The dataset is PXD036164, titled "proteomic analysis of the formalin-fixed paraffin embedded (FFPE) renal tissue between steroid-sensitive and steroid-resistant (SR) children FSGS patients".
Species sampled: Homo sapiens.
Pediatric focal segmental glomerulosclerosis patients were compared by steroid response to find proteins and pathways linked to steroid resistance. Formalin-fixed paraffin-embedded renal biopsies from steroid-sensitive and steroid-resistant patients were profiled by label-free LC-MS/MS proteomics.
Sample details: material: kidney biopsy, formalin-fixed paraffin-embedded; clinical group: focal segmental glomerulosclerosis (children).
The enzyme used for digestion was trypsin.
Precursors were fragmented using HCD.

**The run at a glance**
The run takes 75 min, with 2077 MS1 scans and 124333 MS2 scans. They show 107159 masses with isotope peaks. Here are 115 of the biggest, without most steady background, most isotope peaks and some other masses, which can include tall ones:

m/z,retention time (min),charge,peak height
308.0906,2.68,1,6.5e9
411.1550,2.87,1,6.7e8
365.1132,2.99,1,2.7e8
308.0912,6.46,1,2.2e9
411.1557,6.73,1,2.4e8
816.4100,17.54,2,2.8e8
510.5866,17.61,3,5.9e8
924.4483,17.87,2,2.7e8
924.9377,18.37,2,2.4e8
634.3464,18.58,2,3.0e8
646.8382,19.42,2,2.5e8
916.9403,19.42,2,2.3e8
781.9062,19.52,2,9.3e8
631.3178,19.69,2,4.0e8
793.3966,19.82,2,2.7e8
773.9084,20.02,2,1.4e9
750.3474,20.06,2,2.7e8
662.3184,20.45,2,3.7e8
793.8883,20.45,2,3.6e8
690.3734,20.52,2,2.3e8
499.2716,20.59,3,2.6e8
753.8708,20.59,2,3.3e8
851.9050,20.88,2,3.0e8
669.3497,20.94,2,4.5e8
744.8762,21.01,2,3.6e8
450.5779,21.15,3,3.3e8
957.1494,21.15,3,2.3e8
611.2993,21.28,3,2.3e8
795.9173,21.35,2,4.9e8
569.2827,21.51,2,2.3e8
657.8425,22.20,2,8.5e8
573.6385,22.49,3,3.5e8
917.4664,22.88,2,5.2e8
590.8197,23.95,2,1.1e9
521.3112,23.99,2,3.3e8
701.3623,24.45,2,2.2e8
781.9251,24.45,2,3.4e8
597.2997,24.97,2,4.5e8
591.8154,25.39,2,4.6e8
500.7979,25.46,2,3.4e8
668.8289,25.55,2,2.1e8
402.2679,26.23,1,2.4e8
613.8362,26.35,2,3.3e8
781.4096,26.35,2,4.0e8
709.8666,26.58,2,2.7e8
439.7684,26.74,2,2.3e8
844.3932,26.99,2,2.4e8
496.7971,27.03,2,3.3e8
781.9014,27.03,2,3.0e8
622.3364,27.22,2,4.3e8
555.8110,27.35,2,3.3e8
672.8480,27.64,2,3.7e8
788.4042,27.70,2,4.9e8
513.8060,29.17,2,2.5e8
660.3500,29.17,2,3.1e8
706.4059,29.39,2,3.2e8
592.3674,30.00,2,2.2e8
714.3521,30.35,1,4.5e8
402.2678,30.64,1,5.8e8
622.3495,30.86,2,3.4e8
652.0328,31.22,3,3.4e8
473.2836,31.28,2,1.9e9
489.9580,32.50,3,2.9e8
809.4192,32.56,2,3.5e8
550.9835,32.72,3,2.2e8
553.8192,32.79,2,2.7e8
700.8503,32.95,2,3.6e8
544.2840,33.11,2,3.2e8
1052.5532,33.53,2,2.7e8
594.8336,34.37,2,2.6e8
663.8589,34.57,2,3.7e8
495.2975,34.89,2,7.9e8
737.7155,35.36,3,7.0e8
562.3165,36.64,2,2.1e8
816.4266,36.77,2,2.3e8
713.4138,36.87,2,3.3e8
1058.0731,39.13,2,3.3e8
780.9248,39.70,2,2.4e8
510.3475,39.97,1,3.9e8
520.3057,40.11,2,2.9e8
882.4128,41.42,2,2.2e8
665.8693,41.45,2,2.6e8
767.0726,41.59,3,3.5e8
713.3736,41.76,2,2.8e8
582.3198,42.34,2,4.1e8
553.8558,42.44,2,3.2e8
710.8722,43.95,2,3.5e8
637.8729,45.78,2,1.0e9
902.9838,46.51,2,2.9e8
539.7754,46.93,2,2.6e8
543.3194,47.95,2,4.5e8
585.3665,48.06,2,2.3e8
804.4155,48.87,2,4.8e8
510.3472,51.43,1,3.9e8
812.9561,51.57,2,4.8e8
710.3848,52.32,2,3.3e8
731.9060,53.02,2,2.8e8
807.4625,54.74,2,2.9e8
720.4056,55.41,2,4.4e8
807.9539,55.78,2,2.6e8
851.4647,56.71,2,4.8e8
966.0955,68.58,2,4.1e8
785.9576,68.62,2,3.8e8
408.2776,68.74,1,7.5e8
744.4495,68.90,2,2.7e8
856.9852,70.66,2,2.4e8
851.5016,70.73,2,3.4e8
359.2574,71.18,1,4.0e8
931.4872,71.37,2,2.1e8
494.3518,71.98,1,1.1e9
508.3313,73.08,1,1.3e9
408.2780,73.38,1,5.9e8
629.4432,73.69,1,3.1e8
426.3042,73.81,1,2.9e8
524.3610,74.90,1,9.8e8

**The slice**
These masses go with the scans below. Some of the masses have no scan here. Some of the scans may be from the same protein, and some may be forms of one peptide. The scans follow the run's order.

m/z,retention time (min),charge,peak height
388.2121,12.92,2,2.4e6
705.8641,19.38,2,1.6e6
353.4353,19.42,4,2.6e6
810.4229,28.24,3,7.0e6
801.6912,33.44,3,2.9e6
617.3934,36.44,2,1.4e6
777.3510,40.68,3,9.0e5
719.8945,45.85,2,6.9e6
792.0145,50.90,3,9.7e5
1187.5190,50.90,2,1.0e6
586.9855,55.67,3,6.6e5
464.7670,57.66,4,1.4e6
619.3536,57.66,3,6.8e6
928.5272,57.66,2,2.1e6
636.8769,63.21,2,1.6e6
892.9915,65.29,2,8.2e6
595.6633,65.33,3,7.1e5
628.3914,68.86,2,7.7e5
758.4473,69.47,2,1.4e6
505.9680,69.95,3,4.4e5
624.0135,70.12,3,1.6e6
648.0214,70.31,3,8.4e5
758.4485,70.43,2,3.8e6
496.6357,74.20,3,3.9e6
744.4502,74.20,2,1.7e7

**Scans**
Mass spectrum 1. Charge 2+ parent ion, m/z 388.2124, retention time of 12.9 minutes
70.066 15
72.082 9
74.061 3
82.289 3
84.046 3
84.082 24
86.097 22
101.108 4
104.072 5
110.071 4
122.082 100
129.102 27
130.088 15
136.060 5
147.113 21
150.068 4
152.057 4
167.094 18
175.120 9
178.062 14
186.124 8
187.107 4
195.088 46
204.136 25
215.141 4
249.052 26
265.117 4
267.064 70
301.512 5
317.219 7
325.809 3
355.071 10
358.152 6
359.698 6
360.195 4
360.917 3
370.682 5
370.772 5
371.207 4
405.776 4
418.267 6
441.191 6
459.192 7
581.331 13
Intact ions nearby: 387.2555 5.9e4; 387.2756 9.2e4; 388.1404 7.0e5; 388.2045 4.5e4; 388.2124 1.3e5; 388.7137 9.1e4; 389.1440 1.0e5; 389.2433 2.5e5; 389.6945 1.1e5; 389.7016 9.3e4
Candidates:
#1 GHYTIGK (prob. 0.99)
Protein: Tubulin alpha-1B chain (TUBA1B, P68363) (or a close relative)
Assigned peaks: imm(T) 74.061, imm(K-NH3) 84.082, imm(L/I) 86.097, imm(K) 101.108, imm(H) 110.071, y1-H2O+ 129.102, y1-NH3+ 130.088, y1+ 147.113, a2+ 167.094, y2-H2O+ 186.124, y2-NH3+ 187.107, b2+ 195.088, y2+ 204.136, y3+ 317.219, b3+ 358.152, y6++ 359.698, y4+ 418.267, b4-H2O+ 441.191, y5+ 581.331

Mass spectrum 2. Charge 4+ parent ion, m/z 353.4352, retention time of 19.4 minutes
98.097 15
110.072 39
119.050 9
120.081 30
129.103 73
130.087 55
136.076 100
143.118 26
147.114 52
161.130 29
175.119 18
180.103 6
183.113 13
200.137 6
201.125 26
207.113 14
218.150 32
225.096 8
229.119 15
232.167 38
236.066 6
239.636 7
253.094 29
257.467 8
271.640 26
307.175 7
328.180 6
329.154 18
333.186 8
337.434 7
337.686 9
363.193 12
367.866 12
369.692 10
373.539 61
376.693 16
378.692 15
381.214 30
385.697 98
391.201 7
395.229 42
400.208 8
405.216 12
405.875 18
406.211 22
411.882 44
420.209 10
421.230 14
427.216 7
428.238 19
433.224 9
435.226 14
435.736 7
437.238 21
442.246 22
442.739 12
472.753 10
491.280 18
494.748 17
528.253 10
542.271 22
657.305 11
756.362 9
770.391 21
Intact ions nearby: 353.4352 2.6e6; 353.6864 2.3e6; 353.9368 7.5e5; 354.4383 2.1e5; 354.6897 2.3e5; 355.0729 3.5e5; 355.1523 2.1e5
Candidates:
#1 LDHK[Methyl]FDLM[Oxidation]YAK (prob. 0.75)
#2 LD[Methyl]HKFDLM[Oxidation]YAK (prob. 0.10)
Same sequence; the site is what is uncertain.
Protein: Tubulin alpha-1B chain (TUBA1B, P68363) (or a close relative)
Assigned peaks for the leading candidate: imm(H) 110.072, imm(F) 120.081, y1-H2O+ 129.103, y1-NH3+ 130.087, imm(Y) 136.076, y1+ 147.114, a2+ 201.125, y2+ 218.150, b2+ 229.119, int DH 253.094, b6+++ 257.467, b5++ 328.180, parent-CH4SO++++ 337.434, parent-CH4SO++++ iso1 337.686, b6-H2O++ 376.693, y3+ 381.214, b6++ 385.697, int K[Methyl]FD 405.216, y4+ 528.253, int DHK[Methyl]F 542.271, y6+ 756.362, b6+ 770.391

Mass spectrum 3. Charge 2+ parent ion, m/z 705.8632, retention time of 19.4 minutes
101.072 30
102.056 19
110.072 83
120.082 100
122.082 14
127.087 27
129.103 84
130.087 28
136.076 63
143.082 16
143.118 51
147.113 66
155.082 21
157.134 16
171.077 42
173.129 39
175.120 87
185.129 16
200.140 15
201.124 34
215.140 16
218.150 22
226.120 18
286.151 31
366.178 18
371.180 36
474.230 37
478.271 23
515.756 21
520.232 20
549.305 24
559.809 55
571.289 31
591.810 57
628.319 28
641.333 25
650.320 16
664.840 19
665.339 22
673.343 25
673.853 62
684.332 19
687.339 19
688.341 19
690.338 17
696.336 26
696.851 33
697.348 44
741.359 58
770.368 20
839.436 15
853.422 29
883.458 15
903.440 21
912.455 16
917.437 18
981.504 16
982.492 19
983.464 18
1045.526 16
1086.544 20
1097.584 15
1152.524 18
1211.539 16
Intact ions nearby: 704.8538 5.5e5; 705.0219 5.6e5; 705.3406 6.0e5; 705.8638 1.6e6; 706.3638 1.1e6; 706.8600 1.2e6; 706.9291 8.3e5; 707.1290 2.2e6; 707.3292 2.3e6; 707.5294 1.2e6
Candidates: unassigned

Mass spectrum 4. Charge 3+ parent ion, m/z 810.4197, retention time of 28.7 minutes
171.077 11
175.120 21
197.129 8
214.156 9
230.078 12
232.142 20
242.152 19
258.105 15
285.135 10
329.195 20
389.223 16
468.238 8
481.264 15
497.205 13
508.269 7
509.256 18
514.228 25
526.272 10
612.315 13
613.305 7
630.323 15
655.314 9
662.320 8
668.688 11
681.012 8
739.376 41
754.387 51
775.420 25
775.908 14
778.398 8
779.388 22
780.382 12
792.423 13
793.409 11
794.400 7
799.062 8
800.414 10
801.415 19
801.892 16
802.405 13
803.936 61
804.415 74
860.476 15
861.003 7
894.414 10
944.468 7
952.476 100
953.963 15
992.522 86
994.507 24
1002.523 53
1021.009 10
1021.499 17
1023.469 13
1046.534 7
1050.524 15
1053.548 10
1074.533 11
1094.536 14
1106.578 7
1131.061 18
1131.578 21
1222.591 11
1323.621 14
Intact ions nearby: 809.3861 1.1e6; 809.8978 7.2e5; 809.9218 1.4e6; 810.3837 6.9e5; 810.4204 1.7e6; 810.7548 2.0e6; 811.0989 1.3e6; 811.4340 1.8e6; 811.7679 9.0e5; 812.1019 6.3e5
Candidates:
#1 QLFHPEQLITGK[Methyl]EDAANNYAR (prob. 0.35)
Protein: Tubulin alpha-1B chain (TUBA1B, P68363) (or a close relative), if the peptide is right
Assigned peaks: y1+ 175.120, a2+ 214.156, b2+ 242.152, b3+ 389.223, b4-H2O+ 508.269, b4-NH3+ 509.256, b4+ 526.272, y12++ 662.320, y18+++ 681.012, y7+ 779.388, parent-H2O+++ 804.415, y8+ 894.414, y17++ 952.476, y18++ 1021.009, y19++ 1094.536, b9+ 1106.578, y11+ 1222.591, y12+ 1323.621

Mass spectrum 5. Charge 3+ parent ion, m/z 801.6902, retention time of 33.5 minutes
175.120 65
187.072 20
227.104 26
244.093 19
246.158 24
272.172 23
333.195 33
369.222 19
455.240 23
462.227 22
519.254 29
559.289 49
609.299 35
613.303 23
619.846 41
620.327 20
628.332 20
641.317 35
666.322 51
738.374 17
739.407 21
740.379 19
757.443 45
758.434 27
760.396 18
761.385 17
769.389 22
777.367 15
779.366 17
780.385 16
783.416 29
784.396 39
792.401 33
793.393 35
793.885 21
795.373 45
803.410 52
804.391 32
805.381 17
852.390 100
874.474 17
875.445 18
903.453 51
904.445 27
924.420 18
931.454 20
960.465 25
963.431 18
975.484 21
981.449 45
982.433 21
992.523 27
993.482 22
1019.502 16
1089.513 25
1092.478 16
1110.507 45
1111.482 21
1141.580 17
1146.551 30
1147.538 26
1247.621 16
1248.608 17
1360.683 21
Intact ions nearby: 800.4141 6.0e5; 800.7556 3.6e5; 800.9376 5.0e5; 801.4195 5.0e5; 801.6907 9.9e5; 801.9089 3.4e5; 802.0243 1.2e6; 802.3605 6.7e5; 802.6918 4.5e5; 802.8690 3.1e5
Candidates:
#1 AFVHWYVGEGM[Oxidation]EEGEFSE[Carbamidomethyl]AR (prob. 0.50)
#2 AFVHWYVGEGM[Oxidation]EEGE[Carbamidomethyl]FSEAR (prob. 0.10)
#3 AFVHWYVGEGM[Oxidation]E[Carbamidomethyl]EGEFSEAR (prob. 0.10)
Same sequence; the site is what is uncertain.
Protein: Tubulin alpha-1B chain (TUBA1B, P68363) (or a close relative), if the peptide is right
Assigned peaks for the leading candidate: y1+ 175.120, int GEG 244.093, y2+ 246.158, b4+ 455.240, y4+ 519.254, b5+ 641.317, y5+ 666.322, y6-H2O+ 777.367, y6+ 795.373, b6+ 804.391, y7+ 852.390, b7+ 903.453, b8+ 960.465, y8-H2O+ 963.431, b9+ 1089.513, y9-H2O+ 1092.478, b10+ 1146.551

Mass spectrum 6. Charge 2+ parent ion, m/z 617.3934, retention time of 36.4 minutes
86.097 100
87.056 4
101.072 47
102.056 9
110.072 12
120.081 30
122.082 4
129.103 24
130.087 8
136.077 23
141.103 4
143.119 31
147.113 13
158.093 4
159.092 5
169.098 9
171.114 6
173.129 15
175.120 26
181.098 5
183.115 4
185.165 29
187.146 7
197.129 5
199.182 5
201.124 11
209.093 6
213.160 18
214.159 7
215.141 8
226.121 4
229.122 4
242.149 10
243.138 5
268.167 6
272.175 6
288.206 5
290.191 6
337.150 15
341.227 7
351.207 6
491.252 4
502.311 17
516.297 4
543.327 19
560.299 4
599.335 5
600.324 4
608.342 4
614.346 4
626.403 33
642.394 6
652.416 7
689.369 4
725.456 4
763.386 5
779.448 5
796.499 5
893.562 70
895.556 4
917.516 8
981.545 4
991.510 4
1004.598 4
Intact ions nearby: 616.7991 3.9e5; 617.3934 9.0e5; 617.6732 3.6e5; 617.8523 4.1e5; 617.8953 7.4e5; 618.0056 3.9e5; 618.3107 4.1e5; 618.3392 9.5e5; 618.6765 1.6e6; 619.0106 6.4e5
Candidates:
#1 VLQPAVPVAALR (prob. 0.99)
Protein: F-box/LRR-repeat protein 8 (FBXL8, Q96CD0)
Assigned peaks: imm(L/I) 86.097, imm(Q) 101.072, y1-NH3+ 158.093, y1+ 175.120, a2+ 185.165, b2+ 213.160, int VAA 242.149, int PAV 268.167, y2+ 288.206, y6+ 626.403, y7+ 725.456, y8+ 796.499, y9+ 893.562, y10-NH3+ 1004.598

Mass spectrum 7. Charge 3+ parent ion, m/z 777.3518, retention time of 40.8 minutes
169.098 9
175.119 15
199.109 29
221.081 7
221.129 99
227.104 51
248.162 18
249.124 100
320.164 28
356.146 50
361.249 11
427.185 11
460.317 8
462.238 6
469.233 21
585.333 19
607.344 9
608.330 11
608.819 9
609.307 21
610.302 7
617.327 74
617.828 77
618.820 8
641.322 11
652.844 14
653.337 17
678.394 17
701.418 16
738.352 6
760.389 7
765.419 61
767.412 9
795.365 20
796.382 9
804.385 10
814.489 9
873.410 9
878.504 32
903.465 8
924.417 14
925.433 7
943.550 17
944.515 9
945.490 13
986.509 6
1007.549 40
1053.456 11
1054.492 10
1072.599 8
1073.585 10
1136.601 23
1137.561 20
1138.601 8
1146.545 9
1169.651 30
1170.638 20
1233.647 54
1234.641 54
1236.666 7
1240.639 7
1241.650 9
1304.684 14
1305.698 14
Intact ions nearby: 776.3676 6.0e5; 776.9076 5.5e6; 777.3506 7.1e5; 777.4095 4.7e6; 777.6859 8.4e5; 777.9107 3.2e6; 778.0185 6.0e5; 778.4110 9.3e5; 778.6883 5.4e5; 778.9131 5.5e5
Candidates:
#1 AFVHWYVGEGMEEGEFSEAR (prob. 0.90)
Protein: Tubulin alpha-1B chain (TUBA1B, P68363) (or a close relative)
Assigned peaks: y1+ 175.119, y4+ 462.238, y5+ 609.307, b5+ 641.322, y6+ 738.352, y7+ 795.365, b6+ 804.385, b7+ 903.465, y8+ 924.417, y9+ 1053.456, b10+ 1146.545
Probable co-eluting peptide: TFAPEEISAM[Oxidation]VLTK (2+, m/z 776.91): y2+ 248.162, b2+ 249.124, b3+ 320.164, y3+ 361.249, y4+ 460.317, y6+ 678.394, y7+ 765.419, y8+ 878.504, y9+ 1007.549, y10+ 1136.601, y11+ 1233.647, y12+ 1304.684

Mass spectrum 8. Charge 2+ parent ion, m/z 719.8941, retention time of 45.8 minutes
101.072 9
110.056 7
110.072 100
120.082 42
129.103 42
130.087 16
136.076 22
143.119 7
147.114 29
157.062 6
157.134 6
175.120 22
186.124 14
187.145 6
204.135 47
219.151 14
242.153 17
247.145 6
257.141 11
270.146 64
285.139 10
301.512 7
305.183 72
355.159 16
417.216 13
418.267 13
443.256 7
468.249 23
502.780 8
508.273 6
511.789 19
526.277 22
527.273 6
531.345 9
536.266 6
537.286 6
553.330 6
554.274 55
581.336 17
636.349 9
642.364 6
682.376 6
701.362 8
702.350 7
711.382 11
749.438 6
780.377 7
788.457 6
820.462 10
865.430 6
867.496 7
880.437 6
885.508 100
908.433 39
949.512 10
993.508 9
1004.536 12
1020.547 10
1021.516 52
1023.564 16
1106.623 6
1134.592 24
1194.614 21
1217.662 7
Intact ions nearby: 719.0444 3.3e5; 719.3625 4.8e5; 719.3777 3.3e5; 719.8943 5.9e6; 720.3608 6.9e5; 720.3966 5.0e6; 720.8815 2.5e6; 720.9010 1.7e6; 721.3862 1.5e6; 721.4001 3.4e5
Candidates:
#1 [Formyl]-QLFHPEQLITGK (prob. 0.45)
#2 [Formyl]-QIFHPEQLITGK (prob. 0.45)
I/L variants: identical fragment masses.
Protein: Tubulin alpha-1B chain (TUBA1B, P68363) (or a close relative)
Assigned peaks for the leading candidate: imm(Q) 101.072, imm(H) 110.072, imm(F) 120.082, y1-H2O+ 129.103, y1-NH3+ 130.087, y1+ 147.114, b1+ 157.062, y2-H2O+ 186.124, y2+ 204.135, a2+ 242.153, b2+ 270.146, y3+ 305.183, b3+ 417.216, y4+ 418.267, y8++ 443.256, int PEQL 468.249, y9-H2O++ 502.780, y9++ 511.789, a4+ 526.277, b4-H2O+ 536.266, b4+ 554.274, int PEQLI 581.336, int PEQLIT 682.376, parent-NH3++ 711.382, b6+ 780.377, y7+ 788.457, y8-H2O+ 867.496, a7+ 880.437, y8+ 885.508, b7+ 908.433, b8+ 1021.516, b9+ 1134.592

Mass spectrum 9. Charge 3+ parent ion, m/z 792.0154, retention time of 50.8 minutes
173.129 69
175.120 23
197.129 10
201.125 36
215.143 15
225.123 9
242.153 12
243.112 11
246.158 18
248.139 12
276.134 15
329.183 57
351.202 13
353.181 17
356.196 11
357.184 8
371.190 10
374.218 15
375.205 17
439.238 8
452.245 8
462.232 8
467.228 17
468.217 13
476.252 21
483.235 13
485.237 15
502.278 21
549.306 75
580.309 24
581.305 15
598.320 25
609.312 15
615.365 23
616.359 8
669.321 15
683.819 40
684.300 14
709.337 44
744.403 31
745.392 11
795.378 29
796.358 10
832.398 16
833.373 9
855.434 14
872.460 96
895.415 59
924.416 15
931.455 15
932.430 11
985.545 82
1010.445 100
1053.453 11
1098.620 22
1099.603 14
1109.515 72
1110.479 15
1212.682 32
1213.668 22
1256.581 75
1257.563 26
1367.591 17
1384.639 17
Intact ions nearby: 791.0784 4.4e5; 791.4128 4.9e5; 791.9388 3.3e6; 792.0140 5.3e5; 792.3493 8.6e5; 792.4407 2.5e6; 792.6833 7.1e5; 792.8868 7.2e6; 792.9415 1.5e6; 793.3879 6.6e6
Candidates:
#1 [Formyl]-AFVHWYVGEGM[Oxidation]EEGEFSEAR (prob. 0.35)
Protein: Tubulin alpha-1B chain (TUBA1B, P68363) (or a close relative), if the peptide is right
Assigned peaks: y1+ 175.120, y2+ 246.158, y3-H2O+ 357.184, y3+ 375.205, y4+ 462.232, b4+ 483.235, y5+ 609.312, b5+ 669.321, y7+ 795.378, b6+ 832.398, y8+ 924.416, b7+ 931.455, y9+ 1053.453

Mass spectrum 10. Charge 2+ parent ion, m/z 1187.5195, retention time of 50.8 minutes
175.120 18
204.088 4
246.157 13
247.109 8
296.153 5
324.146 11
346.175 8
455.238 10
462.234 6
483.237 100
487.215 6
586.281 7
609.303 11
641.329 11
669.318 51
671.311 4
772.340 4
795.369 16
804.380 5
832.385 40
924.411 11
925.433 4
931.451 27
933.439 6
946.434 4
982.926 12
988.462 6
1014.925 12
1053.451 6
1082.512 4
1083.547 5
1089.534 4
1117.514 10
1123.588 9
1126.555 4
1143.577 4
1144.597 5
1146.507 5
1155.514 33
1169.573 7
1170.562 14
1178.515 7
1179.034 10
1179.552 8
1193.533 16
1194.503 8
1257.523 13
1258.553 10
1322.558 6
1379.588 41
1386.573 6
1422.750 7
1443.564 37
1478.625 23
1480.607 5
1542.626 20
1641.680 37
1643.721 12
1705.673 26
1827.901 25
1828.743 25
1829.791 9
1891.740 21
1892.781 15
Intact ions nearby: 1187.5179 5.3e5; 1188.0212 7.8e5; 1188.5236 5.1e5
Compared with scan 7, the neutral mass is about 43.99 Da heavier. Shared peaks include that scan's y1+, y4+, y5+, y7+, y8+ and y9+.
Candidates:
#1 [Formyl]-AFVHWYVGEGM[Oxidation]EEGEFSEAR (prob. 0.85)
Protein: Tubulin alpha-1B chain (TUBA1B, P68363) (or a close relative)
Assigned peaks: y1+ 175.120, y2+ 246.157, b2+ 247.109, int HW-CO 296.153, int HW 324.146, b3+ 346.175, y4+ 462.234, b4+ 483.237, int HWY 487.215, int VHWY 586.281, y5+ 609.303, b5+ 669.318, y7+ 795.369, b6+ 832.385, y8+ 924.411, b7+ 931.451, y17-CH4SO++ 982.926, b8+ 988.462, y17++ 1014.925, y9+ 1053.451, b9+ 1117.514, parent-CH4SO++ 1155.514, parent-H2O++ 1178.515, y11+ 1257.523, y12-CH4SO+ 1322.558, y12+ 1386.573, y13+ 1443.564, y14+ 1542.626

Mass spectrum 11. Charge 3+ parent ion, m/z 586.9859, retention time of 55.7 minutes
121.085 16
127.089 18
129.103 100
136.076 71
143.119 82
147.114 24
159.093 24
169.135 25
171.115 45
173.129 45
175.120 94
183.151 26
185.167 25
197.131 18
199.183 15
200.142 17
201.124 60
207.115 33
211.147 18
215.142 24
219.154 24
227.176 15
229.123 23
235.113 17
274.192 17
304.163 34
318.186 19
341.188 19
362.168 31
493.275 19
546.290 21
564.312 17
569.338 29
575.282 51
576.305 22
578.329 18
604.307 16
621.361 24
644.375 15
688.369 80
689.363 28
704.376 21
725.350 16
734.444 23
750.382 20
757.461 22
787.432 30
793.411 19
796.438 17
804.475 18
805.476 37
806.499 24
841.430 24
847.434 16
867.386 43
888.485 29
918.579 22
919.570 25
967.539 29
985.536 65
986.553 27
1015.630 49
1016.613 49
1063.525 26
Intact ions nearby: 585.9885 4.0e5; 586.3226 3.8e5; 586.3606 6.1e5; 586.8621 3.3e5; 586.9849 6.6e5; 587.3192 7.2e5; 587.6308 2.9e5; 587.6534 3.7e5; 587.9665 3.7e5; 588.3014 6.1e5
Candidates:
#1 AVFVDLEPTVIDE[Carbamidomethyl]VR (prob. 0.40)
#2 AVFVDLEPTVID[Carbamidomethyl]EVR (prob. 0.35)
Same sequence; the site is what is uncertain.
Protein: Tubulin alpha-1B chain (TUBA1B, P68363) (or a close relative), if the peptide is right
Assigned peaks for the leading candidate: a2+ 143.119, b2+ 171.115, y1+ 175.120, y2+ 274.192, b3+ 318.186, y8++ 493.275, y4+ 575.282, y5+ 688.369, y6+ 787.432, y7+ 888.485, y8-H2O+ 967.539, y8+ 985.536

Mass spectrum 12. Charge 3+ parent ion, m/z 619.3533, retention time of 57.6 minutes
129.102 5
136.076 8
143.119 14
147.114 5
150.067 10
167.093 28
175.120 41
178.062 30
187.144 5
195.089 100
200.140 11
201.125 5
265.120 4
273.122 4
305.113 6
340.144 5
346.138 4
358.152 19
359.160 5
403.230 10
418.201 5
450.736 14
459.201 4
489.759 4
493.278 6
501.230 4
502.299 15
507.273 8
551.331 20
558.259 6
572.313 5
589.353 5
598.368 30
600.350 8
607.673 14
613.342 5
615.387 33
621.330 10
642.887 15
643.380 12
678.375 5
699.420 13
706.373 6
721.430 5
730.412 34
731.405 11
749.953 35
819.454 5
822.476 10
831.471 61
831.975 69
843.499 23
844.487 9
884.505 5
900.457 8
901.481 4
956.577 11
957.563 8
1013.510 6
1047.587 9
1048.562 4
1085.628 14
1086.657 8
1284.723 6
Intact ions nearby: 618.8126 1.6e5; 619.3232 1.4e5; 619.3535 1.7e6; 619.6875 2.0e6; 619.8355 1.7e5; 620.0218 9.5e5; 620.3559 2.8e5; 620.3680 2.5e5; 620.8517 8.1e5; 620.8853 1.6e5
Candidates:
#1 GHYTIGK[Methyl]EIIDLVLDR (prob. 0.85)
Protein: Tubulin alpha-1B chain (TUBA1B, P68363) (or a close relative)
Assigned peaks: imm(Y) 136.076, a2+ 167.093, y1+ 175.120, b2+ 195.089, int GK[Methyl] 200.140, int YT 265.120, y2-NH3+ 273.122, b3-H2O+ 340.144, b3+ 358.152, y3+ 403.230, b8++ 450.736, b4+ 459.201, y4+ 502.299, b9++ 507.273, parent-H2O+++ 613.342, y5+ 615.387, b11++ 621.330, y11++ 642.887, y12++ 699.420, y6+ 730.412, y13++ 749.953, y14-H2O++ 822.476, y14++ 831.471, y14++ iso1 831.975, y7+ 843.499, b8+ 900.457, y8+ 956.577, y9+ 1085.628

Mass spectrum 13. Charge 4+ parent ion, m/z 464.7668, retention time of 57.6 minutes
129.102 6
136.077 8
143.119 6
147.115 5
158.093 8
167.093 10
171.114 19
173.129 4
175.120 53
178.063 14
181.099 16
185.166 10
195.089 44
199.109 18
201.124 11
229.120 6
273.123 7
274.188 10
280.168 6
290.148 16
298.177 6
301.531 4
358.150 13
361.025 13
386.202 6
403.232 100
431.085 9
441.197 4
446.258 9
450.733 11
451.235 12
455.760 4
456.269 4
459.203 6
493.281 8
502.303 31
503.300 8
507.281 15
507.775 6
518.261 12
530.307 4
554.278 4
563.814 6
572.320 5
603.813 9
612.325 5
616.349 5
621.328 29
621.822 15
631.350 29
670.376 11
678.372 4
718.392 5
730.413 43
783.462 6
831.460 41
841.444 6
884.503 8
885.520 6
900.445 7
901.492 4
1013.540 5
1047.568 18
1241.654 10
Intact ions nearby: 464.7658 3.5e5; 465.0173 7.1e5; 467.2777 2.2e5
Same neutral mass as scan 12, at another charge and at about the same time. The peaks in common include scan 12's b8+, b8++, b9++, b11++, y1+, y3+, y4+ and y6+.
Candidates:
#1 GHYTIGK[Methyl]EIIDLVLDR (prob. 0.65)
#2 GHYTIGKE[Methyl]IIDLVLDR (prob. 0.20)
Same sequence; the site is what is uncertain.
Protein: Tubulin alpha-1B chain (TUBA1B, P68363) (or a close relative)
Assigned peaks for the leading candidate: imm(Y) 136.077, int IG-CO 143.119, y1-NH3+ 158.093, a2+ 167.093, int IG 171.114, y1+ 175.120, b2+ 195.089, int ID-CO 201.124, int ID 229.120, y2-NH3+ 273.123, y2+ 290.148, b3+ 358.150, y3-NH3+ 386.202, y3+ 403.232, b8++ 450.733, b8++ iso1 451.235, b4+ 459.203, y4+ 502.303, b9++ 507.281, b5-H2O+ 554.278, b10++ 563.814, b11-H2O++ 612.325, b11++ 621.328, b13-H2O++ 718.392, y6+ 730.413, b8+ 900.445, b9+ 1013.540, b11+ 1241.654

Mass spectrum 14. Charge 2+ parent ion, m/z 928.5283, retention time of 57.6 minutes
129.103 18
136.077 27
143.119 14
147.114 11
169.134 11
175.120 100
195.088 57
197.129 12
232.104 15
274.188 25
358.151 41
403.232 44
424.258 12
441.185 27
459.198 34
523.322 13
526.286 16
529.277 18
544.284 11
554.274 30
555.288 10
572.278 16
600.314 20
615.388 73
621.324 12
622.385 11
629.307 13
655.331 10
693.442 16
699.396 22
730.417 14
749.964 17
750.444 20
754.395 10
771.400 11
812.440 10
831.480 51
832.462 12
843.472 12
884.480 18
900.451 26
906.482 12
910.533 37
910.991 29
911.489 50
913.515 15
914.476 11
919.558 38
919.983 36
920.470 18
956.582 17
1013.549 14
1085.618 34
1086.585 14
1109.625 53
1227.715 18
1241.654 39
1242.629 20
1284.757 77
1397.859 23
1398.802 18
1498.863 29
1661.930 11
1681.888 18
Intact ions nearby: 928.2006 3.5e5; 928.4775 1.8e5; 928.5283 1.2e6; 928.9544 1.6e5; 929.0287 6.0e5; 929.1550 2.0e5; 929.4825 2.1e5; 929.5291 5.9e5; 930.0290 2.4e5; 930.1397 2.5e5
Same neutral mass as scan 12, at another charge and at about the same time. Shared peaks include scan 12's b11++, y1+, y3+, y5+, y6+, y8+, y9+ and y14++.
Candidates:
#1 GHYTIGK[Methyl]EIIDLVLDR (prob. 0.90)
Protein: Tubulin alpha-1B chain (TUBA1B, P68363) (or a close relative)
Assigned peaks: imm(Y) 136.077, y1+ 175.120, b2+ 195.088, b3+ 358.151, y3+ 403.232, b4-H2O+ 441.185, b4+ 459.198, b5-H2O+ 554.274, b5+ 572.278, y5+ 615.388, b11++ 621.324, b6+ 629.307, y6+ 730.417, b7-NH3+ 754.395, b7+ 771.400, y14++ 831.480, b15-H2O++ 832.462, b8+ 900.451, y8+ 956.582, b9+ 1013.549, y9+ 1085.618, y10+ 1227.715, b11+ 1241.654, y11+ 1284.757, y12+ 1397.859, y13+ 1498.863, y14+ 1661.930, b15+ 1681.888

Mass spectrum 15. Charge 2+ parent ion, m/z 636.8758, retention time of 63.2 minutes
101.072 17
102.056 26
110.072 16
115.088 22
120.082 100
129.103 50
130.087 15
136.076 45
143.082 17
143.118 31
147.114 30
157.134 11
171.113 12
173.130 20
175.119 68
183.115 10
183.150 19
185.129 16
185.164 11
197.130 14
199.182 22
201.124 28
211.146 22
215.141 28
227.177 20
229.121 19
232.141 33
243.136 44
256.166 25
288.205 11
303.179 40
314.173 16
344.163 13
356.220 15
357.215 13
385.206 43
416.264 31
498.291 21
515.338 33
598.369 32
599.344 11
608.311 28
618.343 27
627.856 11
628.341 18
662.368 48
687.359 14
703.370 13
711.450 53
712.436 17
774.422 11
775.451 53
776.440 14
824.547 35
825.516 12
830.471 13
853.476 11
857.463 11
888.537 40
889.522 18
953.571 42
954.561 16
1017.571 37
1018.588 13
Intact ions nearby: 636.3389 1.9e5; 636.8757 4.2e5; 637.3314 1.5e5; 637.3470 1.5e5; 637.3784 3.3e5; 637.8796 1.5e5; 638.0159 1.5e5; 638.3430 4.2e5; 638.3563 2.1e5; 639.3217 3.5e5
Candidates:
#1 AAIELLM[Oxidation]VLAGR (prob. 0.99)
Protein: F-box/LRR-repeat protein 8 (FBXL8, Q96CD0)
Assigned peaks: imm(E) 102.056, a2+ 115.088, b2+ 143.082, y1+ 175.119, y2+ 232.141, b3+ 256.166, y3+ 303.179, int AIE 314.173, int IEL 356.220, a4+ 357.215, b4+ 385.206, y4+ 416.264, b5+ 498.291, y6-CH4SO+ 598.369, y6+ 662.368, y7-CH4SO+ 711.450, y7+ 775.451, y8+ 888.537, y9+ 1017.571

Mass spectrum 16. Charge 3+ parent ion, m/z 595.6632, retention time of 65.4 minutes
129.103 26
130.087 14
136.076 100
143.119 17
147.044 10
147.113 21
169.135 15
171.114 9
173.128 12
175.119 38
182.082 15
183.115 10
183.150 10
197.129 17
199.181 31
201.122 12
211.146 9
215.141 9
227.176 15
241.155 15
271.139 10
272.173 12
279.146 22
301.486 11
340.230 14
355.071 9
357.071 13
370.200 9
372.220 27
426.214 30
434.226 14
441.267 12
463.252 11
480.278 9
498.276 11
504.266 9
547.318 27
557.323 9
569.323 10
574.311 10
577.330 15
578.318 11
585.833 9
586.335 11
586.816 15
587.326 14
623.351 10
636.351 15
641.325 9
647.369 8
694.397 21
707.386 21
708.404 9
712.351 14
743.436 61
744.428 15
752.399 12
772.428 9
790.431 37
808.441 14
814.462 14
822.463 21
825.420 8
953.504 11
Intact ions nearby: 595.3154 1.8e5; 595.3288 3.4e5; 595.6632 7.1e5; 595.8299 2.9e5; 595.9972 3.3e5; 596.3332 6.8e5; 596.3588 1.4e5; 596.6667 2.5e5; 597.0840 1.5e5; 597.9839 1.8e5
Candidates:
#1 [Formyl]-IHFPLATYAPVISAEK (prob. 0.85)
Protein: Tubulin alpha-1B chain (TUBA1B, P68363) (or a close relative)
Assigned peaks: y1-H2O+ 129.103, y1-NH3+ 130.087, imm(Y) 136.076, y1+ 147.113, int PV-CO 169.135, int IS-CO 173.128, int IS-H2O 183.115, int PL-CO 183.150, int PV 197.129, int IS 201.122, int PL 211.146, b2+ 279.146, y7++ 372.220, b3+ 426.214, y4+ 434.226, y5+ 547.318, y12-NH3++ 623.351, b5+ 636.351, b6+ 707.386, y7+ 743.436, b7-H2O+ 790.431, b7+ 808.441, y8+ 814.462, b8-H2O+ 953.504

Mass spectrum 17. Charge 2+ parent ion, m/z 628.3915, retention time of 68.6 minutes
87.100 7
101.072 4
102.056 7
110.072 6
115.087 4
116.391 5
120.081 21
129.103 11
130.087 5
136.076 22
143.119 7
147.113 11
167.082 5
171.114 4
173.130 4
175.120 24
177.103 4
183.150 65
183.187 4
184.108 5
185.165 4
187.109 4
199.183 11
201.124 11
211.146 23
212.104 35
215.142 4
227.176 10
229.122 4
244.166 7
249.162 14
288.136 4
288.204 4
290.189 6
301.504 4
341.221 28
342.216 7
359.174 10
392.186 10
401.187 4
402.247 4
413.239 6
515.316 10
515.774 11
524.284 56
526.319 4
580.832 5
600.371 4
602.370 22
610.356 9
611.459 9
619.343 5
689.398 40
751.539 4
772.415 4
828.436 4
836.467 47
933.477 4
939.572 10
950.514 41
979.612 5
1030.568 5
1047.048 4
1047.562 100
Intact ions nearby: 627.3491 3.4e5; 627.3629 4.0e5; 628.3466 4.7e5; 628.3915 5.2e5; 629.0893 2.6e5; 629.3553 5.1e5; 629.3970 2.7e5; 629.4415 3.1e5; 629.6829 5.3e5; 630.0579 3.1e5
Candidates:
#1 LYDILALLPPK (prob. 0.98)
Protein: HEAT repeat-containing protein 5B (HEATR5B, Q9P2D3)
Assigned peaks: y1-H2O+ 129.103, y1-NH3+ 130.087, imm(Y) 136.076, y1+ 147.113, y2+ 244.166, a2+ 249.162, y3+ 341.221, b3+ 392.186, b6+ 689.398, y9+ 979.612

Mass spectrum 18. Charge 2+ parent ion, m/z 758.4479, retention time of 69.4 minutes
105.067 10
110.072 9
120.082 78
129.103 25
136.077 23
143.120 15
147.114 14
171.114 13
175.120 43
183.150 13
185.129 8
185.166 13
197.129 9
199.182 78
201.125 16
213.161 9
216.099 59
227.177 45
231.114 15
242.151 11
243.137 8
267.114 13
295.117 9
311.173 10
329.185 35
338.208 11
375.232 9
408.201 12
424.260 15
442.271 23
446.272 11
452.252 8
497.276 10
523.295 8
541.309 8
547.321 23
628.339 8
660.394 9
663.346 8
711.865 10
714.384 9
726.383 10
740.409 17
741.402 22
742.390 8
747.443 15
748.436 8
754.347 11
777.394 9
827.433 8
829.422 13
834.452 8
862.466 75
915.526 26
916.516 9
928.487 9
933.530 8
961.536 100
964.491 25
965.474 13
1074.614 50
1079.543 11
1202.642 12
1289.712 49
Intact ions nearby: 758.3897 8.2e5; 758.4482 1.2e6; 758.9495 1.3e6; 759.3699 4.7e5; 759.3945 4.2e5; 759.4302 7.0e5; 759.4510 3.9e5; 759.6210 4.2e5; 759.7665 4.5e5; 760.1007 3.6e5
Candidates:
#1 LISQIVS[Formyl]SITASLR (prob. 0.85)
Protein: Tubulin alpha-1B chain (TUBA1B, P68363) (or a close relative)
Assigned peaks: y1+ 175.120, int IV-CO 185.166, a2+ 199.182, int IS 201.125, int IV 213.161, int SQ 216.099, b2+ 227.177, int QI 242.151, int ISQ-H2O 311.173, int ISQ 329.185, y3+ 375.232, b4-H2O+ 424.260, b4+ 442.271, y4+ 446.272, y5+ 547.321, y7+ 747.443, y8+ 862.466, y9+ 961.536, y10+ 1074.614, y12+ 1289.712

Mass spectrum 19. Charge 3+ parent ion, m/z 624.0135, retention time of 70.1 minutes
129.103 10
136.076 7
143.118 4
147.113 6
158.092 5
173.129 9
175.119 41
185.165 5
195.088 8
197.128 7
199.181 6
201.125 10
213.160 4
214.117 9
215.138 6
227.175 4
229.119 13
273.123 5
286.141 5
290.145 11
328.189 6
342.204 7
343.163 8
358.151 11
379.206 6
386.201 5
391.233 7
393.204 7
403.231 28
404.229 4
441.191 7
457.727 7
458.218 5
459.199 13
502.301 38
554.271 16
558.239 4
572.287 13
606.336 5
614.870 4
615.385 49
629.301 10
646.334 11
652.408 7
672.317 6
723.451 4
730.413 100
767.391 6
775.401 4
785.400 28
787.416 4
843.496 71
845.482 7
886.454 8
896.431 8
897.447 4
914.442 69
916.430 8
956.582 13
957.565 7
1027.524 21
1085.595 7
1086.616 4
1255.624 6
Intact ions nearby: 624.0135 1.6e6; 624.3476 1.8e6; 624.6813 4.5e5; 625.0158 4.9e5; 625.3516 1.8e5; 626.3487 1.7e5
Compared with scan 14, the neutral mass is about 13.98 Da heavier. Shared peaks include scan 14's b4+, b5+, b6+, y1+, y3+, y5+, y6+ and y8+. Moved by the same mass: that scan's b8+ to 914.442, b9+ to 1027.524, b11+ to 1255.624.
Candidates:
#1 GHYTIGK[Formyl]EIIDLVLDR (prob. 0.90)
Protein: Tubulin alpha-1B chain (TUBA1B, P68363) (or a close relative)
Assigned peaks: imm(Y) 136.076, y1-NH3+ 158.092, y1+ 175.119, int LV-CO 185.165, b2+ 195.088, int TI-H2O 197.128, int II-CO 199.181, int ID-CO 201.125, int LV 213.160, int GK[Formyl] 214.117, int TI 215.138, int II 227.175, int ID 229.119, y2-NH3+ 273.123, int K[Formyl]E 286.141, y2+ 290.145, int DLV 328.189, int IID 342.204, int GK[Formyl]E 343.163, b3+ 358.151, y3-NH3+ 386.201, b7++ 393.204, y3+ 403.231, b4-H2O+ 441.191, b8++ 457.727, b4+ 459.199, y4+ 502.301, b5-H2O+ 554.271, b5+ 572.287, y5+ 615.385, b6+ 629.301, y6+ 730.413, b7-H2O+ 767.391, b7+ 785.400, y7+ 843.496, b8-H2O+ 896.431, b8+ 914.442, y8+ 956.582, b9+ 1027.524, b11+ 1255.624

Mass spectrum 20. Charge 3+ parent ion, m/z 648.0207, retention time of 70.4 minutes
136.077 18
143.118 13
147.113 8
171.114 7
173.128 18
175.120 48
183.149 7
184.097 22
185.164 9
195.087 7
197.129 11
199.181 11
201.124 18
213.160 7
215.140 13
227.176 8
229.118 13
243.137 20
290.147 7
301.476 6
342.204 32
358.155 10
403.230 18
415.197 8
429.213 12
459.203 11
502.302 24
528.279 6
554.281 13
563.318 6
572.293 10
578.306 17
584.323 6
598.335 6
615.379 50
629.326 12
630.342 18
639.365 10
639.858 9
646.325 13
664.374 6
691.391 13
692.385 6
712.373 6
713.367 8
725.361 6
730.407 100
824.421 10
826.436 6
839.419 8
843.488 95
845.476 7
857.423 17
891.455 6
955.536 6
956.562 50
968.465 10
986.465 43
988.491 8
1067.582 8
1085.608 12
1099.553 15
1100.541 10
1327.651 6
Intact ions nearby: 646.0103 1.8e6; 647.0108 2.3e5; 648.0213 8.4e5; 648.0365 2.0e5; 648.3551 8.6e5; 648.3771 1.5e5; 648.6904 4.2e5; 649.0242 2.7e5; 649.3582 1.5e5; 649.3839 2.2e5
Compared with scan 19, this peptide measures about 72.02 Da heavier. The peaks in common include scan 19's y1+, y2+, y3+, y4+, y5+, y6+, y7+ and y8+. Shifted by that mass, divided by the ion's charge: scan 19's b7+ to 857.423, b7++ to 429.213, b8+ to 986.465, b9+ to 1099.553, b11+ to 1327.651.
Candidates:
#1 GHYTIGK[Succinyl]EIIDLVLDR (prob. 0.90)
Protein: Tubulin alpha-1B chain (TUBA1B, P68363) (or a close relative)
Assigned peaks: imm(Y) 136.077, int IG-CO 143.118, int IG 171.114, y1+ 175.120, int LV-CO 185.164, b2+ 195.087, int TI-H2O 197.129, int II-CO 199.181, int ID-CO 201.124, int LV 213.160, int TI 215.140, int II 227.176, int ID 229.118, y4-NH3++ 243.137, y2+ 290.147, int IID 342.204, b3+ 358.155, y3+ 403.230, b7++ 429.213, b4+ 459.203, y4+ 502.302, b5-H2O+ 554.281, b5+ 572.293, y5+ 615.379, y6+ 730.407, b7-H2O+ 839.419, y7+ 843.488, b7+ 857.423, y8+ 956.562, b8-H2O+ 968.465, b8+ 986.465, y9+ 1085.608, b9+ 1099.553, b11+ 1327.651

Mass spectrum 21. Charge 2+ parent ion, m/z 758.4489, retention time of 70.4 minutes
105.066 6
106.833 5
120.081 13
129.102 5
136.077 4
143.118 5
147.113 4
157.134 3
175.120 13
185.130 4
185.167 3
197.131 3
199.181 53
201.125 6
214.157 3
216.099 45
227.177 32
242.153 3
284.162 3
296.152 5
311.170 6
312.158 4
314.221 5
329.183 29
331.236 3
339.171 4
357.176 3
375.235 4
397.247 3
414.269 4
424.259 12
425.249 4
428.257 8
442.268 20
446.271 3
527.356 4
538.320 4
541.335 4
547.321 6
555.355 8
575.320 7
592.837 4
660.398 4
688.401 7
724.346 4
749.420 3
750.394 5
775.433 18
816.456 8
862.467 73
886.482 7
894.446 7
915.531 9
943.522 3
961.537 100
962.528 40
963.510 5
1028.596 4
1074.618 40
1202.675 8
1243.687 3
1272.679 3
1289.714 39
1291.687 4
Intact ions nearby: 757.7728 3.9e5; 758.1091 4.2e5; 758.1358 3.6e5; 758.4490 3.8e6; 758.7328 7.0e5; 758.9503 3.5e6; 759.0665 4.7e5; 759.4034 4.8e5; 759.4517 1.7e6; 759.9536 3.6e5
Same precursor as scan 18. A modification may sit on another residue here, which would move the fragments between the two sites. Shared peaks include scan 18's b4+, y1+, y3+, y4+, y8+, y9+, y10+ and y12+.
Candidates:
#1 LISQIVSSIT[Formyl]ASLR (prob. 0.70)
#2 LISQIVSS[Formyl]ITASLR (prob. 0.15)
Same sequence; the site is what is uncertain.
Protein: Tubulin alpha-1B chain (TUBA1B, P68363) (or a close relative)
Assigned peaks for the leading candidate: y1+ 175.120, a2+ 199.181, int IS 201.125, int QI-CO 214.157, int SQ 216.099, b2+ 227.177, int QI 242.153, int ISQ 329.183, y3+ 375.235, b4-H2O+ 424.259, b4+ 442.268, y4+ 446.271, a5+ 527.356, b5-NH3+ 538.320, b5+ 555.355, y5+ 575.320, y11-H2O++ 592.837, y6+ 688.401, y7+ 775.433, y8+ 862.467, y9-H2O+ 943.522, y9+ 961.537, y10+ 1074.618, y11+ 1202.675, y12-NH3+ 1272.679, y12+ 1289.714

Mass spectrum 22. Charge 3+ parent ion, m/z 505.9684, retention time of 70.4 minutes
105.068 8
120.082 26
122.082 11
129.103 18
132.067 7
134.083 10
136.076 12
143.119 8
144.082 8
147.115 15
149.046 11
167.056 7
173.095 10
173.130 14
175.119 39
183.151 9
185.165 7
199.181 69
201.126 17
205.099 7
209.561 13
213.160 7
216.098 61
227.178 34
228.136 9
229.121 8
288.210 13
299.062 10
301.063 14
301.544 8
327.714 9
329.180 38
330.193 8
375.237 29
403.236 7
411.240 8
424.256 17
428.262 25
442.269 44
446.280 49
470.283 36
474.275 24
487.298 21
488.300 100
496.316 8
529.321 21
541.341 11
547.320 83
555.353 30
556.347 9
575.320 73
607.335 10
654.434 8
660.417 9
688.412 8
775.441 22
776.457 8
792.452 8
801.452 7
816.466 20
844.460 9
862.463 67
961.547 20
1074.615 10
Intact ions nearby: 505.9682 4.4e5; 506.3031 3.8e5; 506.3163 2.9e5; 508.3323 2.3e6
Candidates:
#1 LISQIVSS[Formyl]ITASLR (prob. 0.50)
#2 LISQIVSSIT[Formyl]ASLR (prob. 0.35)
Same sequence; the site is what is uncertain.
Protein: Tubulin alpha-1B chain (TUBA1B, P68363) (or a close relative)
Assigned peaks for the leading candidate: int TA 173.095, int IS-CO 173.130, y1+ 175.119, int IV-CO 185.165, a2+ 199.181, int IS 201.126, int IV 213.160, int SQ 216.098, b2+ 227.178, int S[Formyl]I 229.121, y2+ 288.210, y3+ 375.237, b4-H2O+ 424.256, y4-H2O+ 428.262, b4+ 442.269, y4+ 446.280, y5-H2O+ 529.321, y5+ 547.320, b5+ 555.353, b6+ 654.434, y6+ 660.417, y7+ 775.441, y8-H2O+ 844.460, y8+ 862.463, y9+ 961.547, y10+ 1074.615

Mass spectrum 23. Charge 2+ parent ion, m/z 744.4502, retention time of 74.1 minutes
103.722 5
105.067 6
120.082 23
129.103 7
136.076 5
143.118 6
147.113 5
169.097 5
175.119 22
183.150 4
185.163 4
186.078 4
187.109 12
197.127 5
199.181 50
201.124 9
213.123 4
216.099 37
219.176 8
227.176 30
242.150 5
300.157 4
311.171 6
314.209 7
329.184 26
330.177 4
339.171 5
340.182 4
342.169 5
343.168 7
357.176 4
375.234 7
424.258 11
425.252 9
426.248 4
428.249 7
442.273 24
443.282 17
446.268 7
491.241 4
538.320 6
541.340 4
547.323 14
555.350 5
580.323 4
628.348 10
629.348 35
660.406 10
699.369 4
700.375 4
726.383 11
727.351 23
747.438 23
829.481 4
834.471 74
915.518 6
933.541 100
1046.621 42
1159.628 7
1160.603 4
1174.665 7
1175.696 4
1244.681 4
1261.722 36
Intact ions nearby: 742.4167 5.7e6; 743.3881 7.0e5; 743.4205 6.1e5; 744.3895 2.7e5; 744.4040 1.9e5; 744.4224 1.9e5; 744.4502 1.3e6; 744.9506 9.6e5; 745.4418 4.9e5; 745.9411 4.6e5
Compared with scan 18, the neutral mass is about 28.00 Da lighter. The peaks in common include that scan's b2+, b4+, y1+, y3+, y4+, y5+ and y7+. Moved by the same mass: that scan's y8+ to 834.471, y9+ to 933.541, y10+ to 1046.621, y12+ to 1261.722.
Candidates:
#1 LISQIVSSITASLR (prob. 0.99)
Protein: Tubulin alpha-1B chain (TUBA1B, P68363) (or a close relative)
Assigned peaks: int VS-H2O 169.097, y1+ 175.119, int VS 187.109, a2+ 199.181, int IS 201.124, int SQ 216.099, b2+ 227.176, int QI 242.150, int ISQ-H2O 311.171, b3+ 314.209, int ISQ 329.184, y3+ 375.234, b4-H2O+ 424.258, int SQIV 428.249, b4+ 442.273, y4+ 446.268, b5-NH3+ 538.320, y5+ 547.323, b5+ 555.350, y6+ 660.406, y7+ 747.438, y8+ 834.471, y9-H2O+ 915.518, y9+ 933.541, y10+ 1046.621, y11+ 1174.665, y12-NH3+ 1244.681, y12+ 1261.722

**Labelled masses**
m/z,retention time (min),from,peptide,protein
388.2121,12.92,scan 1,GHYTIGK,TUBA1B (or a close relative)
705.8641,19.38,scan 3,unlabelled,-
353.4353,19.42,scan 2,LDHK[Methyl]FDLM[Oxidation]YAK (site uncertain),TUBA1B (or a close relative)
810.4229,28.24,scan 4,QLFHPEQLITGK[Methyl]EDAANNYAR (only a guess),"TUBA1B (or a close relative), if the peptide is right"
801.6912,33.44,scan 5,AFVHWYVGEGM[Oxidation]EEGEFSE[Carbamidomethyl]AR (only a guess),"TUBA1B (or a close relative), if the peptide is right"
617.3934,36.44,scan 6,VLQPAVPVAALR,FBXL8
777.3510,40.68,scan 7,AFVHWYVGEGMEEGEFSEAR,TUBA1B (or a close relative)
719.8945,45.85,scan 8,[Formyl]-QLFHPEQLITGK (I or L uncertain),TUBA1B (or a close relative)
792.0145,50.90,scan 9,[Formyl]-AFVHWYVGEGM[Oxidation]EEGEFSEAR (only a guess),"TUBA1B (or a close relative), if the peptide is right"
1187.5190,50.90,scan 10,[Formyl]-AFVHWYVGEGM[Oxidation]EEGEFSEAR,TUBA1B (or a close relative)
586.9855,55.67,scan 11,AVFVDLEPTVIDE[Carbamidomethyl]VR (only a guess),"TUBA1B (or a close relative), if the peptide is right"
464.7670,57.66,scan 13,GHYTIGK[Methyl]EIIDLVLDR (site uncertain),TUBA1B (or a close relative)
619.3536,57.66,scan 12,GHYTIGK[Methyl]EIIDLVLDR,TUBA1B (or a close relative)
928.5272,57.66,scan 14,GHYTIGK[Methyl]EIIDLVLDR,TUBA1B (or a close relative)
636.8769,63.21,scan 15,AAIELLM[Oxidation]VLAGR,FBXL8
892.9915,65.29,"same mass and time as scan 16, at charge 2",[Formyl]-IHFPLATYAPVISAEK,TUBA1B (or a close relative)
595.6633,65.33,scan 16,[Formyl]-IHFPLATYAPVISAEK,TUBA1B (or a close relative)
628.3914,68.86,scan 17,LYDILALLPPK,HEATR5B
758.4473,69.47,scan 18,LISQIVS[Formyl]SITASLR,TUBA1B (or a close relative)
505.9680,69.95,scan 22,LISQIVSS[Formyl]ITASLR (site uncertain),TUBA1B (or a close relative)
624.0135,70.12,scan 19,GHYTIGK[Formyl]EIIDLVLDR,TUBA1B (or a close relative)
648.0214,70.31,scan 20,GHYTIGK[Succinyl]EIIDLVLDR,TUBA1B (or a close relative)
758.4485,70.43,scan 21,LISQIVSSIT[Formyl]ASLR (site uncertain),TUBA1B (or a close relative)
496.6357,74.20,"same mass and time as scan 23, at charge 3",LISQIVSSITASLR,TUBA1B (or a close relative)
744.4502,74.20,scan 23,LISQIVSSITASLR,TUBA1B (or a close relative)

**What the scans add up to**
- Scans 1, 2, 7, 8, 10, 12, 13, 14, 16, 18, 19, 20, 21, 22 and 23: 7 peptides of Tubulin alpha-1B chain (TUBA1B, P68363). These scans cover residues 85-96, 106-121, 230-243, 265-280, 391-401 and 403-422 of its 451 residues. Each could also come from a close relative. Scans 4, 5, 9 and 11 may belong here too.
- Scans 6 and 15: 2 peptides of F-box/LRR-repeat protein 8 (FBXL8, Q96CD0). These scans cover residues 88-99 and 270-281 of its 374 residues.